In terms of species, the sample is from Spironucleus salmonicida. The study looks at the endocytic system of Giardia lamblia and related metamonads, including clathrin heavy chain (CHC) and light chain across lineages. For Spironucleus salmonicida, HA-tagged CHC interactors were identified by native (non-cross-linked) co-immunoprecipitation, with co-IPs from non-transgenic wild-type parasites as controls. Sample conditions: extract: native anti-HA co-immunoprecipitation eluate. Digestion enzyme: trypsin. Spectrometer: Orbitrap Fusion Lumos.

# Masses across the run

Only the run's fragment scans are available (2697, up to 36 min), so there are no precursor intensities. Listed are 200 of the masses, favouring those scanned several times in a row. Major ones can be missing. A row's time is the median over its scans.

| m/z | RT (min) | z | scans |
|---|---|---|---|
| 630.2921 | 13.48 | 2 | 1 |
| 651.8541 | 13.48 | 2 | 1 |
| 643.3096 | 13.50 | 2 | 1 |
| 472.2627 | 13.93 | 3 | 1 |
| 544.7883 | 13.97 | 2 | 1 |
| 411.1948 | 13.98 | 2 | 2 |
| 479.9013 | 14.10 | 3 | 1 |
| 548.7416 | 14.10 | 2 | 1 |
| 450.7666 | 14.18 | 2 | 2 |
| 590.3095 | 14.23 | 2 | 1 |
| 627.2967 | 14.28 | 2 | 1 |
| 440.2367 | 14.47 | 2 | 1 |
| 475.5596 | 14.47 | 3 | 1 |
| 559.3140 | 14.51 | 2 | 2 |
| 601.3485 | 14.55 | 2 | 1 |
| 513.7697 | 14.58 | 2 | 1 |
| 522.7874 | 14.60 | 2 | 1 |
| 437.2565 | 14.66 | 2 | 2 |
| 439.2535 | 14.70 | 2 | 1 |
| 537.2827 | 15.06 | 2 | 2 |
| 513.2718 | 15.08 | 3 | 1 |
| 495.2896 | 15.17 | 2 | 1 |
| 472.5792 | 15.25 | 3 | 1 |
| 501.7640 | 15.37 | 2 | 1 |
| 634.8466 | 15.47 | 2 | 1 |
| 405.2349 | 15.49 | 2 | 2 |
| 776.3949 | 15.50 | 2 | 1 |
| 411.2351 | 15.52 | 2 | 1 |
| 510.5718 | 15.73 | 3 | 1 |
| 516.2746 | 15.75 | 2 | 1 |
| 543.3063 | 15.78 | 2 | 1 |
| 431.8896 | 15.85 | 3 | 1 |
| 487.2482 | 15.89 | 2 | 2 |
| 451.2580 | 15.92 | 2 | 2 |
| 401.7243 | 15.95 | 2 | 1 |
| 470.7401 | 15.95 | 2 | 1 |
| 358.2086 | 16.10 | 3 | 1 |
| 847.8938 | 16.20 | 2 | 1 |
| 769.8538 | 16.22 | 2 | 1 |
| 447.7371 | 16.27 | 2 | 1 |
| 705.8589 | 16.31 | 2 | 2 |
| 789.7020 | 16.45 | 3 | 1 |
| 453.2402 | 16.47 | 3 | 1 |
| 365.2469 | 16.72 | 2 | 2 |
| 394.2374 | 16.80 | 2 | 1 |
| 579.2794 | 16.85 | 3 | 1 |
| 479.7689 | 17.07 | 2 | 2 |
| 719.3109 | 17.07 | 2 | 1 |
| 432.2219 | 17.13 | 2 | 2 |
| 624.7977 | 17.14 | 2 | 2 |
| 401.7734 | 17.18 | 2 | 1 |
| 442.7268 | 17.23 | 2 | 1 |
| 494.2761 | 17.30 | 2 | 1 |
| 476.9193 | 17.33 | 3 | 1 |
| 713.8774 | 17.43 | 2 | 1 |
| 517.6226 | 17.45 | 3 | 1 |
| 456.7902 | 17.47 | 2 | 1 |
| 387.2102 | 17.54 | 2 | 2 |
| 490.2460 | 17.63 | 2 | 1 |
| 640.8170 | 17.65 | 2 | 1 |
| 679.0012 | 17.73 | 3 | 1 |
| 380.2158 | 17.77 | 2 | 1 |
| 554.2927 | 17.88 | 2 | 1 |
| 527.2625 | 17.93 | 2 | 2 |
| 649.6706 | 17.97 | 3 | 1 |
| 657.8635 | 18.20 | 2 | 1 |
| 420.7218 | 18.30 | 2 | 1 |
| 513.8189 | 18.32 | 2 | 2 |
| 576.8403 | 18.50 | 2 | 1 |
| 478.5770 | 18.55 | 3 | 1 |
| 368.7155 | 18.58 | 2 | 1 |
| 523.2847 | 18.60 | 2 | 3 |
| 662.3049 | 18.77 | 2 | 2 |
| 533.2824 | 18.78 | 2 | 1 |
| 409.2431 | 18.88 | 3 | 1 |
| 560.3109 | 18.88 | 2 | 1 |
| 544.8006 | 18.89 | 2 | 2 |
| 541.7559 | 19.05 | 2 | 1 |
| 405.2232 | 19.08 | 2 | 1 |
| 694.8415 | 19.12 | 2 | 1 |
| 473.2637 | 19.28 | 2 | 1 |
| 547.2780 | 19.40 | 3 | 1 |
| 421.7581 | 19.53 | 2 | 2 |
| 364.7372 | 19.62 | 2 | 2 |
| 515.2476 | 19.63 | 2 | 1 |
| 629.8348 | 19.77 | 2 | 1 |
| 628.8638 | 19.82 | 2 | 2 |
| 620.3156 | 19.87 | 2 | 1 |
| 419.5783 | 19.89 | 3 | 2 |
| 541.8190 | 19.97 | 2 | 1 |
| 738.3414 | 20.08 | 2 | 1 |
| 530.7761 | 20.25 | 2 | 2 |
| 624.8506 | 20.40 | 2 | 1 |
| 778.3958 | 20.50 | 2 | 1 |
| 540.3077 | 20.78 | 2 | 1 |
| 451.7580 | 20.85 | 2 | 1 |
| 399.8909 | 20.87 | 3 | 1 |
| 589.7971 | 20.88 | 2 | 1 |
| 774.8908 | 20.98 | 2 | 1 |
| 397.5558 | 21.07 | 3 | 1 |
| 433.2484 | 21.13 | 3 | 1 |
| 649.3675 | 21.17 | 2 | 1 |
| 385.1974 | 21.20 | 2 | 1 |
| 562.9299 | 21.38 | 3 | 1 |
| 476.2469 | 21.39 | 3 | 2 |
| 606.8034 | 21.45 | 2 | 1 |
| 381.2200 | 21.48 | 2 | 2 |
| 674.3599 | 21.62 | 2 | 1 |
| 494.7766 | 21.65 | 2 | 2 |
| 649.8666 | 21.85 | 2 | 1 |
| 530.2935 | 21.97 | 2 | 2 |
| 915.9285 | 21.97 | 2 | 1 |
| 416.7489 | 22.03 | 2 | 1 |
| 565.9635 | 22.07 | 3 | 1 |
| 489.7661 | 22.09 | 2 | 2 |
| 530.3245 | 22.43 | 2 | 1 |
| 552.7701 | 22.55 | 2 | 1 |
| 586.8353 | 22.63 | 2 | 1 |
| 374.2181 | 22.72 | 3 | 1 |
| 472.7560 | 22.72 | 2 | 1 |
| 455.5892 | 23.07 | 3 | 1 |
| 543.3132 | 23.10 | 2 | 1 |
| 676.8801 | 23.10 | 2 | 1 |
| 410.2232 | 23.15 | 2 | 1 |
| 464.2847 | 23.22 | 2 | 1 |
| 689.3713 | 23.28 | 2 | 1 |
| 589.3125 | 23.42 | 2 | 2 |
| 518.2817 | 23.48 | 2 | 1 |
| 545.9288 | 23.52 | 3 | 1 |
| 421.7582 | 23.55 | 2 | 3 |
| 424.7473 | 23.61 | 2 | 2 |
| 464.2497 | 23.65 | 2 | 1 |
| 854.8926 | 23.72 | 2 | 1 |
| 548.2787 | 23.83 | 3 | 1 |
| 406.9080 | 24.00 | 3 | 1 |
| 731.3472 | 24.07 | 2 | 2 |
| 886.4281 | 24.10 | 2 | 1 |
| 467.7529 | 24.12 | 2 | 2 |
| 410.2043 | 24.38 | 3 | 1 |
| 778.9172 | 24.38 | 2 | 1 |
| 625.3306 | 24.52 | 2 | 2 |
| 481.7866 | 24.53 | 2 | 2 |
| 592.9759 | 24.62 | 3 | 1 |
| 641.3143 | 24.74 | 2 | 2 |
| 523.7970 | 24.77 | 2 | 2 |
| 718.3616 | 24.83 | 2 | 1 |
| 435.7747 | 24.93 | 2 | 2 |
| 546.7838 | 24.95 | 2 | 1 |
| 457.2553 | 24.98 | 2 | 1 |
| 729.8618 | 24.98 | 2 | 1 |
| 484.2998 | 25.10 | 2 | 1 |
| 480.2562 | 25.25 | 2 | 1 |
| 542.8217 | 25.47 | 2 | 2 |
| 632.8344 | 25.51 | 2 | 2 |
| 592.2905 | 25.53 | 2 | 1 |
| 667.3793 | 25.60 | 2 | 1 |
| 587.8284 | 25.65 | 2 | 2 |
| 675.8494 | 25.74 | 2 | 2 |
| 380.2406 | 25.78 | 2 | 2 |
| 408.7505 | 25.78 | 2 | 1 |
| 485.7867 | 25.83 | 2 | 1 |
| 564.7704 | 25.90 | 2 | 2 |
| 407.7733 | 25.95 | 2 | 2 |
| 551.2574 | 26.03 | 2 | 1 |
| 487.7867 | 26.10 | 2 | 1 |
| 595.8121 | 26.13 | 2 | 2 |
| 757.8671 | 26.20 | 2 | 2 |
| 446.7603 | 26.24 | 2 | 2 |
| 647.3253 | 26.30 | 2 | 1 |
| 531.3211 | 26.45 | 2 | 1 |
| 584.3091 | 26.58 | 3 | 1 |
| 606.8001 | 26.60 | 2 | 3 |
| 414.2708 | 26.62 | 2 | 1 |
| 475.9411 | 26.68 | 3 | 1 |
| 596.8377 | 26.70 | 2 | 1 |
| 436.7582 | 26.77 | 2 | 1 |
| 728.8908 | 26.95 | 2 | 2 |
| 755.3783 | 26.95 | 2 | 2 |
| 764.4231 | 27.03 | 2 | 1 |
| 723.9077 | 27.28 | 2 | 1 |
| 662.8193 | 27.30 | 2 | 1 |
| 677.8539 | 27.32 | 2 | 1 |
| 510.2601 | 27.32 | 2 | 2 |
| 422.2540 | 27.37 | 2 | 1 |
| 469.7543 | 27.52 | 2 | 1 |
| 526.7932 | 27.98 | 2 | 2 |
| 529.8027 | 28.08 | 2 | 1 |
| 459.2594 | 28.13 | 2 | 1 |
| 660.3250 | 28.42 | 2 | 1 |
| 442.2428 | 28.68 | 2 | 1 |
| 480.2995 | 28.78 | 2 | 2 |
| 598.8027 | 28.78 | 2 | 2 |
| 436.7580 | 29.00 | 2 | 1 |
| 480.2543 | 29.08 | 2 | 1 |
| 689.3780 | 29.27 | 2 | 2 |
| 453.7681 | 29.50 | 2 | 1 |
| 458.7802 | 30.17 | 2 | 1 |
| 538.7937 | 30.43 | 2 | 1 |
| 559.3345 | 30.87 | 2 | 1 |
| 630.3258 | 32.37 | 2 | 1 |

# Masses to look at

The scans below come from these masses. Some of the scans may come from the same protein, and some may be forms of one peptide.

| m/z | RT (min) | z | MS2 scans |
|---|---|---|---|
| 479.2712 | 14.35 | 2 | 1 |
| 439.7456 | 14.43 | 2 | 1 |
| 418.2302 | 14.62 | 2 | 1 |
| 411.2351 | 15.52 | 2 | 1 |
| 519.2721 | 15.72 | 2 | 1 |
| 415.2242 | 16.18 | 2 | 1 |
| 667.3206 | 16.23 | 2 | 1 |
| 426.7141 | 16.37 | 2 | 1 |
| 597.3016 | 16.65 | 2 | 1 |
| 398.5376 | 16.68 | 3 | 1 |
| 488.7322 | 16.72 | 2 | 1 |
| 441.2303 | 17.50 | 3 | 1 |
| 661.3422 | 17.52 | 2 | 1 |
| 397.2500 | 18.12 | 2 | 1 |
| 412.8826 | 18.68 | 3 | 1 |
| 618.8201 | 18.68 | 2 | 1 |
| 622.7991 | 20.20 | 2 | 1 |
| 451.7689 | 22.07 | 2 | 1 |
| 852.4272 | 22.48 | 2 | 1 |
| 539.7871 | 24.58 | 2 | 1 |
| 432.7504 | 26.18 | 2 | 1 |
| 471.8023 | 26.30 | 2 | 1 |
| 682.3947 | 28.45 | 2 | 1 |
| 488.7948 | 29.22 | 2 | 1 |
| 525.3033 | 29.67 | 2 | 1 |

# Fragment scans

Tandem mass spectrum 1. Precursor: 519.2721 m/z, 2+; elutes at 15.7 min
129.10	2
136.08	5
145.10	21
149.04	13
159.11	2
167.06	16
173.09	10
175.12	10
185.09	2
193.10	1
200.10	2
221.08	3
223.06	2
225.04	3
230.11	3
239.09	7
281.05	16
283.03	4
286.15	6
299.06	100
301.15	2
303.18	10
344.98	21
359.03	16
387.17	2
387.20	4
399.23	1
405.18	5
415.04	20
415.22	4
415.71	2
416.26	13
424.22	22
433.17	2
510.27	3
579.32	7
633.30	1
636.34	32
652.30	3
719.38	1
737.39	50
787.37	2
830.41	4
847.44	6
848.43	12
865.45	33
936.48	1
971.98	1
Candidate: TAQTGYIQR
Reliability: almost certain
Protein: DNA-directed RNA polymerase subunit (SS50377_14760, V6LKV8)
Peak assignments: {"136.08": "immonium Y", "145.10": "a2+", "173.09": "b2+", "175.12": "y1+", "200.10": "int AQ", "230.11": "int QT", "286.15": "y2-NH3+", "301.15": "b3+", "303.18": "y2+", "399.23": "y3-NH3+", "416.26": "y3+", "424.22": "y7-H2O++", "510.27": "precursor-H2O++", "579.32": "y4+", "636.34": "y5+", "719.38": "y6-H2O+", "737.39": "y6+", "847.44": "y7-H2O+", "848.43": "y7-NH3+", "865.45": "y7+", "936.48": "y8+"}

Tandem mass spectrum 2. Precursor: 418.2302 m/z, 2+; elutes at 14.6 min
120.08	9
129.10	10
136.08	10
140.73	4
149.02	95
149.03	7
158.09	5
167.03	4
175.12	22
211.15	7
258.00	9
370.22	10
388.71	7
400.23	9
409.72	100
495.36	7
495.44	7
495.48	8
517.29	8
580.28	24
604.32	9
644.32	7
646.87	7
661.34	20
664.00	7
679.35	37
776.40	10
Candidate: RVNFSGR
Reliability: almost certain
Protein: DNA-directed RNA polymerase subunit (SS50377_14760, V6LKV8)
Peak assignments: {"120.08": "immonium F", "158.09": "y1-NH3+", "175.12": "y1+", "370.22": "b3+", "409.72": "precursor-NH3++", "517.29": "b4+", "580.28": "y5+", "604.32": "b5+", "644.32": "b6-NH3+", "661.34": "b6+", "679.35": "y6+"}

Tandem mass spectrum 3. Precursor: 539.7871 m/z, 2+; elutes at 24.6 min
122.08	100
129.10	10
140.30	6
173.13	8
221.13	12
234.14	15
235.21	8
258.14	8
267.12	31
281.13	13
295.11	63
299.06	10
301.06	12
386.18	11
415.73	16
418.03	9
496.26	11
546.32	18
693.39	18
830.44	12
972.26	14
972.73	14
Candidate: TFHFAGLASK
Reliability: highly likely
Protein: DNA-directed RNA polymerase subunit (SS50377_14760, V6LKV8)
Peak assignments: {"129.10": "y1-H2O+", "221.13": "a2+", "234.14": "y2+", "386.18": "b3+", "415.73": "y8++", "546.32": "y6+", "693.39": "y7+", "830.44": "y8+"}

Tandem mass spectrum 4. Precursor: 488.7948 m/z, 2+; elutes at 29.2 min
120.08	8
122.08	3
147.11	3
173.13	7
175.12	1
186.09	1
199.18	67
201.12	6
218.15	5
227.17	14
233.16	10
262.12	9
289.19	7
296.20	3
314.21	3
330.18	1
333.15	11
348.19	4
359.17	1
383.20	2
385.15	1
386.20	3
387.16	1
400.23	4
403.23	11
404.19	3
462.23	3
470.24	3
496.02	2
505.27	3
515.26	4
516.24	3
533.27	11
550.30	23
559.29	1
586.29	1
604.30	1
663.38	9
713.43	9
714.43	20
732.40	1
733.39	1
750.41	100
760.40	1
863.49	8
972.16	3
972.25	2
Candidate: LISIFNAAK
Reliability: almost certain
Protein: DNA-directed RNA polymerase subunit (SS50377_14760, V6LKV8)
Peak assignments: {"120.08": "immonium F", "147.11": "y1+", "186.09": "int NA", "199.18": "a2+", "201.12": "y2-NH3+", "218.15": "y2+", "227.17": "b2+", "262.12": "int FN", "289.19": "y3+", "296.20": "b3-H2O+", "314.21": "b3+", "330.18": "int SIF-H2O", "333.15": "int FNA", "348.19": "int SIF", "386.20": "y4-NH3+", "403.23": "y4+", "404.19": "int FNAA", "462.23": "int SIFN", "533.27": "y5-NH3+", "550.30": "y5+", "663.38": "y6+", "732.40": "y7-H2O+", "733.39": "y7-NH3+", "750.41": "y7+", "863.49": "y8+"}

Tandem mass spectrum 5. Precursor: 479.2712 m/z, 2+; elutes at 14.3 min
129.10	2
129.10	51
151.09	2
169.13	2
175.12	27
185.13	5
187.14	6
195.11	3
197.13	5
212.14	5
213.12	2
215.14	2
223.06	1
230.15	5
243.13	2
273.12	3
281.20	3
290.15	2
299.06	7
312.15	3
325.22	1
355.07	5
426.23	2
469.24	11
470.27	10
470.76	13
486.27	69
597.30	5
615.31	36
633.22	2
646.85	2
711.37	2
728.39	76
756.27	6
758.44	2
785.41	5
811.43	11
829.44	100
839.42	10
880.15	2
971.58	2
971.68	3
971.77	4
Candidate: KTIEPVDR
Reliability: almost certain
Protein: Cytosolic HSP70 (SS50377_14414, V6LYF2)
Peak assignments: {"169.13": "int PV-CO", "175.12": "y1+", "187.14": "int TI-CO", "197.13": "int PV", "212.14": "b2-H2O+", "213.12": "b2-NH3+", "215.14": "int TI", "230.15": "b2+", "243.13": "int IE", "273.12": "y2-NH3+", "290.15": "y2+", "312.15": "int PVD", "325.22": "b3-H2O+", "469.24": "y4-NH3+", "470.27": "precursor-H2O++", "486.27": "y4+", "597.30": "y5-H2O+", "615.31": "y5+", "728.39": "y6+", "811.43": "y7-H2O+", "829.44": "y7+"}

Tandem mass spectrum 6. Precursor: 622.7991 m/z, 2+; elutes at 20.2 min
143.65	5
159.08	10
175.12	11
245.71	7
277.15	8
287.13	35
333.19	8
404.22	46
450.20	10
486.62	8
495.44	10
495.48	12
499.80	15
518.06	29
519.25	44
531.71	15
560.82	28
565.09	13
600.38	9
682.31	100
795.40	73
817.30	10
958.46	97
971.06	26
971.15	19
Candidate: TGQYLYDASAR
Reliability: almost certain
Protein: DNA-directed RNA polymerase subunit (SS50377_14760, V6LKV8)
Peak assignments: {"159.08": "b2+", "175.12": "y1+", "277.15": "int YL", "287.13": "b3+", "333.19": "y3+", "404.22": "y4+", "450.20": "b4+", "519.25": "y5+", "682.31": "y6+", "795.40": "y7+", "958.46": "y8+"}

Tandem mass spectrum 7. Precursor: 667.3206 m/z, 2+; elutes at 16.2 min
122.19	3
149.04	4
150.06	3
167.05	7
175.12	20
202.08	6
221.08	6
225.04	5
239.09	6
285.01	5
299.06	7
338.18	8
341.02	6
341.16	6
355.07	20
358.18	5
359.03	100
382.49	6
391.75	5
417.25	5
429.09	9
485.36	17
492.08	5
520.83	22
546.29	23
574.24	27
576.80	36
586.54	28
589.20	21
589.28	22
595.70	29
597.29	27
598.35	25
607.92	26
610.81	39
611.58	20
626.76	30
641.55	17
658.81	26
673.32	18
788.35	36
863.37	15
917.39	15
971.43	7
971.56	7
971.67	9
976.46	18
Candidate: SNRLSDDEIER
Reliability: almost certain
Protein: Cytosolic HSP70 (SS50377_14414, V6LYF2)
Peak assignments: {"175.12": "y1+", "202.08": "b2+", "341.16": "b3-NH3+", "358.18": "b3+", "417.25": "y3+", "546.29": "y4+", "658.81": "precursor-NH3++", "673.32": "b6+", "788.35": "b7+", "863.37": "y7+", "917.39": "b8+", "976.46": "y8+"}

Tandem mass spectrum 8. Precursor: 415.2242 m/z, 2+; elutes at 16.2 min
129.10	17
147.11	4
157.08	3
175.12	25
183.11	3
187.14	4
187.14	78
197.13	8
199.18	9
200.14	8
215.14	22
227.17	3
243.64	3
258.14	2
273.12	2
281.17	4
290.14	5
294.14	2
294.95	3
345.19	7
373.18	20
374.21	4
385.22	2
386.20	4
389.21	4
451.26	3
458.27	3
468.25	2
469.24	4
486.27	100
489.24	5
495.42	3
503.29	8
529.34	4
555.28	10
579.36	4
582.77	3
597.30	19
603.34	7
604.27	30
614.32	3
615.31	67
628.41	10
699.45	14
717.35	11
Compared with scan 5, the neutral mass is about 128.09 Da lighter. Shared peaks include scan 5's y1+, y2+, y4+ and y5+.
Candidate: TIEPVDR
Reliability: almost certain
Protein: Cytosolic HSP70 (SS50377_14414, V6LYF2)
Peak assignments: {"175.12": "y1+", "187.14": "a2+", "197.13": "b2-H2O+", "215.14": "b2+", "243.64": "y4++", "273.12": "y2-NH3+", "290.14": "y2+", "389.21": "y3+", "468.25": "y4-H2O+", "469.24": "y4-NH3+", "486.27": "y4+", "597.30": "y5-H2O+", "615.31": "y5+"}

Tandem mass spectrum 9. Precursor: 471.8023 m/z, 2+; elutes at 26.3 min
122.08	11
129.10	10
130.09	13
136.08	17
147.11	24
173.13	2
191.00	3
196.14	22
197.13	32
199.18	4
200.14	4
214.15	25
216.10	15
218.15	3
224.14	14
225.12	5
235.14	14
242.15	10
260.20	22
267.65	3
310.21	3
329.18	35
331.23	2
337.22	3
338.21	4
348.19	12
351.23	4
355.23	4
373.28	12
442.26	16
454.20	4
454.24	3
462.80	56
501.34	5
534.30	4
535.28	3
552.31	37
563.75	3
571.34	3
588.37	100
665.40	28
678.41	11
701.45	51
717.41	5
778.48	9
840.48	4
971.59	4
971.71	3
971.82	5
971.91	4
Candidate: QLISQIIK
Reliability: almost certain
Protein: DNA-directed RNA polymerase subunit (SS50377_14760, V6LKV8)
Peak assignments: {"129.10": "y1-H2O+", "130.09": "y1-NH3+", "147.11": "y1+", "214.15": "a2+", "216.10": "int SQ", "224.14": "b2-H2O+", "225.12": "b2-NH3+", "242.15": "b2+", "260.20": "y2+", "329.18": "int ISQ", "337.22": "b3-H2O+", "338.21": "b3-NH3+", "351.23": "y6++", "355.23": "b3+", "373.28": "y3+", "442.26": "b4+", "462.80": "precursor-H2O++", "501.34": "y4+", "552.31": "b5-H2O+", "571.34": "y5-NH3+", "588.37": "y5+", "665.40": "b6-H2O+", "701.45": "y6+", "778.48": "b7-H2O+"}

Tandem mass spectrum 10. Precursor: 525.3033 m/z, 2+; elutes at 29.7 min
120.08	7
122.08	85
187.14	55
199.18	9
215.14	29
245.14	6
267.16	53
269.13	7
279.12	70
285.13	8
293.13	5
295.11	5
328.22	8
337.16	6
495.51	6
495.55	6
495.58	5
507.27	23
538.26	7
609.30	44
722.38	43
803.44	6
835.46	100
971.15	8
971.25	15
Candidate: TILLASFER
Reliability: almost certain
Protein: DNA-directed RNA polymerase subunit (SS50377_14760, V6LKV8)
Peak assignments: {"120.08": "immonium F", "187.14": "a2+", "215.14": "b2+", "328.22": "b3+", "538.26": "y4+", "609.30": "y5+", "722.38": "y6+", "835.46": "y7+"}

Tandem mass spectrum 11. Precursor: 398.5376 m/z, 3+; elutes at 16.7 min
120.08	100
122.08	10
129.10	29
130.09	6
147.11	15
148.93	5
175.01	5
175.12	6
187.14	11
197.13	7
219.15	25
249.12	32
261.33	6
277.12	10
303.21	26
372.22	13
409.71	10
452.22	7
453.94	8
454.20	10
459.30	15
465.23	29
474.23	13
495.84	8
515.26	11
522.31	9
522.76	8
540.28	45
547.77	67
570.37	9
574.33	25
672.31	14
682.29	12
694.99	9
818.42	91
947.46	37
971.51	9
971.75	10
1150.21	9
Candidate: VFEGERPMTK
Reliability: highly likely
Protein: Cytosolic HSP70 (SS50377_14414, V6LYF2)
Peak assignments: {"120.08": "immonium F", "129.10": "y1-H2O+", "130.09": "y1-NH3+", "147.11": "y1+", "219.15": "a2+", "249.12": "int FE-CO", "277.12": "int FE", "409.71": "y7++", "465.23": "y8-H2O++", "474.23": "y8++", "547.77": "y9++", "818.42": "y7+", "947.46": "y8+"}

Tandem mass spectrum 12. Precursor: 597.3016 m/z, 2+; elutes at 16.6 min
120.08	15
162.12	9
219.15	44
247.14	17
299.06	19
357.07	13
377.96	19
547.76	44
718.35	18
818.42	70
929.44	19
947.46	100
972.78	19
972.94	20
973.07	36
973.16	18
The same neutral mass as scan 11, in a different charge state and at about the same time. Recurring here: scan 11's y7+, y8+ and y9++.
Candidate: VFEGERPMTK
Reliability: highly likely
Protein: Cytosolic HSP70 (SS50377_14414, V6LYF2)
Peak assignments: {"120.08": "immonium F", "219.15": "a2+", "247.14": "b2+", "547.76": "y9++", "718.35": "b6+", "818.42": "y7+", "929.44": "y8-H2O+", "947.46": "y8+"}

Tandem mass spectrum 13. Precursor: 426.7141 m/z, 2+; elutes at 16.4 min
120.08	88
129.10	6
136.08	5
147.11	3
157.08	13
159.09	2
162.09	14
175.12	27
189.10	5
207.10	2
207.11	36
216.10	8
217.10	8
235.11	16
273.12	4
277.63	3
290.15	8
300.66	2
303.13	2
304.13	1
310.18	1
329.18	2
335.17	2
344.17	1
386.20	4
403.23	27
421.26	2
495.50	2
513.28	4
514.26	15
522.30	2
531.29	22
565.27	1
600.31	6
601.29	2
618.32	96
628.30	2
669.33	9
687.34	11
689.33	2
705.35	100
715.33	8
Candidate: FSSQIDR
Reliability: almost certain
Protein: DNA-directed RNA polymerase subunit (SS50377_14760, V6LKV8)
Peak assignments: {"120.08": "immonium F", "175.12": "y1+", "207.11": "a2+", "216.10": "int SQ", "217.10": "b2-H2O+", "235.11": "b2+", "273.12": "y2-NH3+", "290.15": "y2+", "300.66": "y5-H2O++", "303.13": "int SSQ", "304.13": "b3-H2O+", "329.18": "int SQI", "344.17": "y6-H2O++", "386.20": "y3-NH3+", "403.23": "y3+", "513.28": "y4-H2O+", "514.26": "y4-NH3+", "531.29": "y4+", "600.31": "y5-H2O+", "601.29": "y5-NH3+", "618.32": "y5+", "687.34": "y6-H2O+", "705.35": "y6+"}

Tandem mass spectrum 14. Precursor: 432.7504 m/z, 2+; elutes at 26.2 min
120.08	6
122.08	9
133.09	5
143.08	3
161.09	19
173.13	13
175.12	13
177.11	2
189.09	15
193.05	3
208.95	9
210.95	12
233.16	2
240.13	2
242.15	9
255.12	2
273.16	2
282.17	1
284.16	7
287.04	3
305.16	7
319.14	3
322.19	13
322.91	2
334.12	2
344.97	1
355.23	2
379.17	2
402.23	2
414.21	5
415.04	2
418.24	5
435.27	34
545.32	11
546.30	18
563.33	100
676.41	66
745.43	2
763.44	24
Candidate: TSIQLFR
Reliability: almost certain
Protein: DNA-directed RNA polymerase subunit (SS50377_14760, V6LKV8)
Peak assignments: {"120.08": "immonium F", "161.09": "a2+", "175.12": "y1+", "189.09": "b2+", "242.15": "int IQ", "282.17": "y4++", "284.16": "b3-H2O+", "305.16": "y2-NH3+", "322.19": "y2+", "355.23": "int IQL", "418.24": "y3-NH3+", "435.27": "y3+", "545.32": "y4-H2O+", "546.30": "y4-NH3+", "563.33": "y4+", "676.41": "y5+", "745.43": "y6-H2O+", "763.44": "y6+"}

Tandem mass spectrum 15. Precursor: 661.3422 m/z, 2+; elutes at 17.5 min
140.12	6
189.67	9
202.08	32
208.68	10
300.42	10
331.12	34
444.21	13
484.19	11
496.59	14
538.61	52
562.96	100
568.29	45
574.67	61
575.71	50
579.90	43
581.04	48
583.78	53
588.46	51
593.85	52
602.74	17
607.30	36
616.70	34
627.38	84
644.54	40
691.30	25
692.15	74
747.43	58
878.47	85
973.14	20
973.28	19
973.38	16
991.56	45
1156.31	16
Candidate: NSEIMSGTLNKK
Reliability: highly likely
Protein: DNA-directed RNA polymerase subunit (SS50377_14760, V6LKV8)
Peak assignments: {"202.08": "b2+", "331.12": "b3+", "444.21": "b4+", "747.43": "y7+", "878.47": "y8+", "991.56": "y9+"}

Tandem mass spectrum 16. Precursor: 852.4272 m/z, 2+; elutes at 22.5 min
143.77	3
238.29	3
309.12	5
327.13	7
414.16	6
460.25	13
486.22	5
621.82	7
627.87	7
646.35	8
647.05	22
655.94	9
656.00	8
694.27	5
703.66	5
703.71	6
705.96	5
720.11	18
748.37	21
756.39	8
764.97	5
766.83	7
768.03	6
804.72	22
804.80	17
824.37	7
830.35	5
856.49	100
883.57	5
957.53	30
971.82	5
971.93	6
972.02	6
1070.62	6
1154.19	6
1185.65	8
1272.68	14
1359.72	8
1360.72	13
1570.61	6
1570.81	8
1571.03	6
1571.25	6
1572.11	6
Candidate: ESQSSDLTPLSVNQAK
Reliability: almost certain
Protein: DNA-directed RNA polymerase subunit (SS50377_14760, V6LKV8)
Peak assignments: {"327.13": "b3-H2O+", "414.16": "b4-H2O+", "460.25": "y4+", "646.35": "y6+", "830.35": "b8-H2O+", "856.49": "y8+", "957.53": "y9+", "1070.62": "y10+", "1185.65": "y11+", "1272.68": "y12+", "1359.72": "y13+", "1360.72": "y13+ 13C"}

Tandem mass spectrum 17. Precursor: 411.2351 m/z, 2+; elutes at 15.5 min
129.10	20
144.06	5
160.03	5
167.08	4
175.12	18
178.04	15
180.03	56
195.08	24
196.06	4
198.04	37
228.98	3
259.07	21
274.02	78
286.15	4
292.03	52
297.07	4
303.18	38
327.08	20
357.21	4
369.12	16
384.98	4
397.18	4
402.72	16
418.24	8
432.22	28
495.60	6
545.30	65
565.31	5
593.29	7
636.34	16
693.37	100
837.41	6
Candidate: KGAFSGVR
Reliability: almost certain
Protein: DNA-directed RNA polymerase subunit (SS50377_14760, V6LKV8)
Peak assignments: {"175.12": "y1+", "402.72": "precursor-NH3++", "418.24": "y4+", "565.31": "y5+", "636.34": "y6+", "693.37": "y7+"}

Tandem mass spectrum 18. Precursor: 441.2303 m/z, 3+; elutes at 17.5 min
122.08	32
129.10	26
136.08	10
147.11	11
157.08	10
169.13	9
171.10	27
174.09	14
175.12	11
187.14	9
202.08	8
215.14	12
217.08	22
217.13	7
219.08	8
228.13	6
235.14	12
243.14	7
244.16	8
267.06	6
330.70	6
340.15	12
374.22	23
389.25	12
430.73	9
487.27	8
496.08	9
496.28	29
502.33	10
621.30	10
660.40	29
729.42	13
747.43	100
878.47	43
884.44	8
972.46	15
The same neutral mass as scan 15, in a different charge state and at about the same time. Shared peaks include that scan's b2+, y7+ and y8+.
Candidate: NSEIMSGTLNKK
Reliability: almost certain
Protein: DNA-directed RNA polymerase subunit (SS50377_14760, V6LKV8)
Peak assignments: {"129.10": "y1-H2O+", "147.11": "y1+", "174.09": "a2+", "187.14": "int TL-CO", "202.08": "b2+", "215.14": "int TL", "217.08": "int SE", "219.08": "int MS", "228.13": "int LN", "243.14": "int NK", "330.70": "y6++", "374.22": "y7++", "389.25": "y3+", "430.73": "y8-H2O++", "487.27": "y9-H2O++", "496.28": "y9++", "502.33": "y4+", "660.40": "y6+", "729.42": "y7-H2O+", "747.43": "y7+", "878.47": "y8+"}

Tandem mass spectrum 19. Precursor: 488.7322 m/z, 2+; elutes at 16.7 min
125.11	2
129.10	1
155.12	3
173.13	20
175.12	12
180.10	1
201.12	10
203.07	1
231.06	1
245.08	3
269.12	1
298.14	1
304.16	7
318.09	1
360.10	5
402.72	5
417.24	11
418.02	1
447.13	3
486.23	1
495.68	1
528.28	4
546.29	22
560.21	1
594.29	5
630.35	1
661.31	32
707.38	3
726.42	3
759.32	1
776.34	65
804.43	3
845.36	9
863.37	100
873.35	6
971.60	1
Compared with scan 7, this peptide measures about 357.18 Da lighter. Recurring here: scan 7's y1+, y3+, y4+ and y7+. Moved by the same mass: that scan's b8+ to 560.21 (b5+ here).
Candidate: LSDDEIER
Reliability: almost certain
Protein: Cytosolic HSP70 (SS50377_14414, V6LYF2)
Peak assignments: {"173.13": "a2+", "175.12": "y1+", "201.12": "b2+", "203.07": "int SD", "231.06": "int DD", "245.08": "int DE", "298.14": "b3-H2O+", "304.16": "y2+", "318.09": "int SDD", "360.10": "int DDE", "417.24": "y3+", "447.13": "int SDDE", "528.28": "y4-H2O+", "546.29": "y4+", "560.21": "b5+", "661.31": "y5+", "759.32": "y6-NH3+", "776.34": "y6+", "845.36": "y7-H2O+", "863.37": "y7+"}

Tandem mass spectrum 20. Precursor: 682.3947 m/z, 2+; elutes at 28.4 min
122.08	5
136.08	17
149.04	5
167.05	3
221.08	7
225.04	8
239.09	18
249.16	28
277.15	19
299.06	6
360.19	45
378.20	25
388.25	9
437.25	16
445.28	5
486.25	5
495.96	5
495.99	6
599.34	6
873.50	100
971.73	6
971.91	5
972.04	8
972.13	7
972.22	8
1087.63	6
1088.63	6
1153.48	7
Candidate: YLTIPTSSIIQK
Reliability: highly likely
Protein: DNA-directed RNA polymerase subunit (SS50377_14760, V6LKV8)
Peak assignments: {"136.08": "immonium Y", "249.16": "a2+", "277.15": "b2+", "360.19": "b3-H2O+", "378.20": "b3+", "388.25": "y3+", "437.25": "y8++", "486.25": "int PTSSI", "599.34": "int PTSSII", "873.50": "y8+", "1087.63": "y10+", "1088.63": "y10+ 13C"}

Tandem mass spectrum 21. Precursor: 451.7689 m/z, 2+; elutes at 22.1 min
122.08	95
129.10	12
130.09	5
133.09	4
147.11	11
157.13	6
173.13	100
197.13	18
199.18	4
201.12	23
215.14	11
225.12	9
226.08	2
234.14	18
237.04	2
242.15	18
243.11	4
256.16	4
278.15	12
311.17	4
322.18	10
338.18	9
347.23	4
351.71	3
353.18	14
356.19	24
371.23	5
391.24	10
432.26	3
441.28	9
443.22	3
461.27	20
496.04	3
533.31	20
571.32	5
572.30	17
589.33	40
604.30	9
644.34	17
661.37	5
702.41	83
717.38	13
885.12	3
Candidate: SLIQNISK
Reliability: almost certain
Protein: DNA-directed RNA polymerase subunit (SS50377_14760, V6LKV8)
Peak assignments: {"129.10": "y1-H2O+", "130.09": "y1-NH3+", "147.11": "y1+", "173.13": "a2+", "201.12": "b2+", "234.14": "y2+", "242.15": "int IQ", "243.11": "int QN", "347.23": "y3+", "351.71": "y6++", "356.19": "int IQN", "443.22": "int QNIS", "461.27": "y4+", "571.32": "y5-H2O+", "572.30": "y5-NH3+", "589.33": "y5+", "702.41": "y6+"}

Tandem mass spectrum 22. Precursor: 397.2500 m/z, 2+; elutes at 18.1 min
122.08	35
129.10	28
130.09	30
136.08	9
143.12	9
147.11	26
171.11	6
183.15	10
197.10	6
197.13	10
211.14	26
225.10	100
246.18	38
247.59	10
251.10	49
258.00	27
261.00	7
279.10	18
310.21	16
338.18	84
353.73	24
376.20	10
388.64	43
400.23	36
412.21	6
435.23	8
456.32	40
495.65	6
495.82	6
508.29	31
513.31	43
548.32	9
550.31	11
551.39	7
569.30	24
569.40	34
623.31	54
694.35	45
Candidate: SHIPIVK
Reliability: almost certain
Protein: DNA-directed RNA polymerase subunit (SS50377_14760, V6LKV8)
Peak assignments: {"129.10": "y1-H2O+", "130.09": "y1-NH3+", "147.11": "y1+", "183.15": "int IP-CO", "197.10": "a2+", "211.14": "int IP", "225.10": "b2+", "246.18": "y2+", "310.21": "int PIV", "338.18": "b3+", "353.73": "y6++", "435.23": "b4+", "456.32": "y4+", "548.32": "b5+", "569.40": "y5+"}

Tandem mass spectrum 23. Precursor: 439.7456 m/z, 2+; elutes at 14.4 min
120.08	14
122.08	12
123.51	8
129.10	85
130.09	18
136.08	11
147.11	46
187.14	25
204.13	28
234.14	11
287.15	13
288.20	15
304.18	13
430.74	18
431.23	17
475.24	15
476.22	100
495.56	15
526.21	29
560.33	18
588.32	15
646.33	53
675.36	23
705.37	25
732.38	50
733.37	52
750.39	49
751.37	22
Candidate: FRGNLSGK
Reliability: almost certain
Protein: DNA-directed RNA polymerase subunit (SS50377_14760, V6LKV8)
Peak assignments: {"120.08": "immonium F", "129.10": "y1-H2O+", "130.09": "y1-NH3+", "147.11": "y1+", "204.13": "y2+", "287.15": "b2-NH3+", "304.18": "b2+", "430.74": "precursor-H2O++", "431.23": "precursor-NH3++", "475.24": "b4+", "560.33": "a5+", "588.32": "b5+", "675.36": "b6+", "732.38": "b7+"}

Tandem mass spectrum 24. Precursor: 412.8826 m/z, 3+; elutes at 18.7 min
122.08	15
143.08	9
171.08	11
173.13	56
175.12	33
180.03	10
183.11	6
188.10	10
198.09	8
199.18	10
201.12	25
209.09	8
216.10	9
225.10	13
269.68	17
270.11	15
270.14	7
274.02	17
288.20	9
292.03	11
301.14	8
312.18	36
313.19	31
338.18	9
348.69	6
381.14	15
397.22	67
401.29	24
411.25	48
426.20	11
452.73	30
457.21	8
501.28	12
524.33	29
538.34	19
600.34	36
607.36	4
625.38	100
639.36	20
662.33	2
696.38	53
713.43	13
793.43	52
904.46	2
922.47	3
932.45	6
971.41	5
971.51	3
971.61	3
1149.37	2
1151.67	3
Candidate: NTVEPGDIVHR
Reliability: almost certain
Protein: DNA-directed RNA polymerase subunit (SS50377_14760, V6LKV8)
Peak assignments: {"173.13": "int TV-CO", "175.12": "y1+", "183.11": "int TV-H2O", "188.10": "a2+", "198.09": "b2-H2O+", "201.12": "int TV", "216.10": "b2+", "270.11": "int PGD", "312.18": "y2+", "348.69": "y6++", "397.22": "y7++", "411.25": "y3+", "426.20": "b4-H2O+", "452.73": "y8-H2O++", "524.33": "y4+", "639.36": "y5+", "696.38": "y6+", "793.43": "y7+", "904.46": "y8-H2O+", "922.47": "y8+"}

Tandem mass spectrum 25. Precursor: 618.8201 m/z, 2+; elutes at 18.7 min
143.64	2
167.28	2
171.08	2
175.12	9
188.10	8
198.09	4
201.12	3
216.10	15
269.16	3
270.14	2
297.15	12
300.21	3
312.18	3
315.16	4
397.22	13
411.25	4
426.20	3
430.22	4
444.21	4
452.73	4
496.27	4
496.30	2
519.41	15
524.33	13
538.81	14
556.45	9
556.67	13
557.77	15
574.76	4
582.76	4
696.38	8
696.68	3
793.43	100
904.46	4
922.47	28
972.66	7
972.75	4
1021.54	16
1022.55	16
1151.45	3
The same neutral mass as scan 24, in a different charge state and at about the same time. Shared peaks include scan 24's y1+, y2+, y3+, y4+, y6+, y7+, y7++ and y8+.
Candidate: NTVEPGDIVHR
Reliability: almost certain
Protein: DNA-directed RNA polymerase subunit (SS50377_14760, V6LKV8)
Peak assignments: {"175.12": "y1+", "188.10": "a2+", "198.09": "b2-H2O+", "201.12": "int TV", "216.10": "b2+", "297.15": "b3-H2O+", "312.18": "y2+", "315.16": "b3+", "397.22": "y7++", "411.25": "y3+", "426.20": "b4-H2O+", "444.21": "b4+", "452.73": "y8-H2O++", "524.33": "y4+", "696.38": "y6+", "793.43": "y7+", "904.46": "y8-H2O+", "922.47": "y8+", "1021.54": "y9+", "1022.55": "y9+ 13C"}

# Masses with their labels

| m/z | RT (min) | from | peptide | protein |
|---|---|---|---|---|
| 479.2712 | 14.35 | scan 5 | KTIEPVDR | Cytosolic HSP70 (V6LYF2) |
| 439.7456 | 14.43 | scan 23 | FRGNLSGK | DNA-directed RNA polymerase subunit (V6LKV8) |
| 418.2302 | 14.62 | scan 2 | RVNFSGR | DNA-directed RNA polymerase subunit (V6LKV8) |
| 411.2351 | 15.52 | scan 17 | KGAFSGVR | DNA-directed RNA polymerase subunit (V6LKV8) |
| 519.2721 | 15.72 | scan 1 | TAQTGYIQR | DNA-directed RNA polymerase subunit (V6LKV8) |
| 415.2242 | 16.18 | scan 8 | TIEPVDR | Cytosolic HSP70 (V6LYF2) |
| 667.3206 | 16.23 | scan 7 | SNRLSDDEIER | Cytosolic HSP70 (V6LYF2) |
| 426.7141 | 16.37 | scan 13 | FSSQIDR | DNA-directed RNA polymerase subunit (V6LKV8) |
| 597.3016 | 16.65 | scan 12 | VFEGERPMTK | Cytosolic HSP70 (V6LYF2) |
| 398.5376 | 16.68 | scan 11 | VFEGERPMTK | Cytosolic HSP70 (V6LYF2) |
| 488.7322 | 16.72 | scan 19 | LSDDEIER | Cytosolic HSP70 (V6LYF2) |
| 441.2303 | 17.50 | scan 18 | NSEIMSGTLNKK | DNA-directed RNA polymerase subunit (V6LKV8) |
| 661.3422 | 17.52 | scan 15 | NSEIMSGTLNKK | DNA-directed RNA polymerase subunit (V6LKV8) |
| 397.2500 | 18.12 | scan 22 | SHIPIVK | DNA-directed RNA polymerase subunit (V6LKV8) |
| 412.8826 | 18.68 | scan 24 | NTVEPGDIVHR | DNA-directed RNA polymerase subunit (V6LKV8) |
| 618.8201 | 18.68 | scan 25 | NTVEPGDIVHR | DNA-directed RNA polymerase subunit (V6LKV8) |
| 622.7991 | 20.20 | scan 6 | TGQYLYDASAR | DNA-directed RNA polymerase subunit (V6LKV8) |
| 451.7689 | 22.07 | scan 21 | SLIQNISK | DNA-directed RNA polymerase subunit (V6LKV8) |
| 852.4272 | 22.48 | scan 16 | ESQSSDLTPLSVNQAK | DNA-directed RNA polymerase subunit (V6LKV8) |
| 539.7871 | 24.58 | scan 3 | TFHFAGLASK | DNA-directed RNA polymerase subunit (V6LKV8) |
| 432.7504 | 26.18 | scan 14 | TSIQLFR | DNA-directed RNA polymerase subunit (V6LKV8) |
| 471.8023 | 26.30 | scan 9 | QLISQIIK | DNA-directed RNA polymerase subunit (V6LKV8) |
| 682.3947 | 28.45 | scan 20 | YLTIPTSSIIQK | DNA-directed RNA polymerase subunit (V6LKV8) |
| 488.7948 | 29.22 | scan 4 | LISIFNAAK | DNA-directed RNA polymerase subunit (V6LKV8) |
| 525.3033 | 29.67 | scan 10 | TILLASFER | DNA-directed RNA polymerase subunit (V6LKV8) |

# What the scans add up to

- Scans 1, 2, 3, 4, 6, 9, 10, 13, 14, 15, 16, 17, 18, 20, 21, 22, 23, 24 and 25: 17 peptides of DNA-directed RNA polymerase subunit (SS50377_14760, V6LKV8). These scans cover residues 291-305, 358-372, 460-471, 476-486, 505-511, 677-684, 703-714, 950-958, 1058-1072, 1127-1136, 1143-1151, 1168-1183 and 1424-1443 of its 1477 residues.
- Scans 5, 7, 8, 11, 12 and 19: 5 peptides of Cytosolic HSP70 (SS50377_14414, V6LYF2). These scans cover residues 315-322, 447-456 and 513-523 of its 807 residues.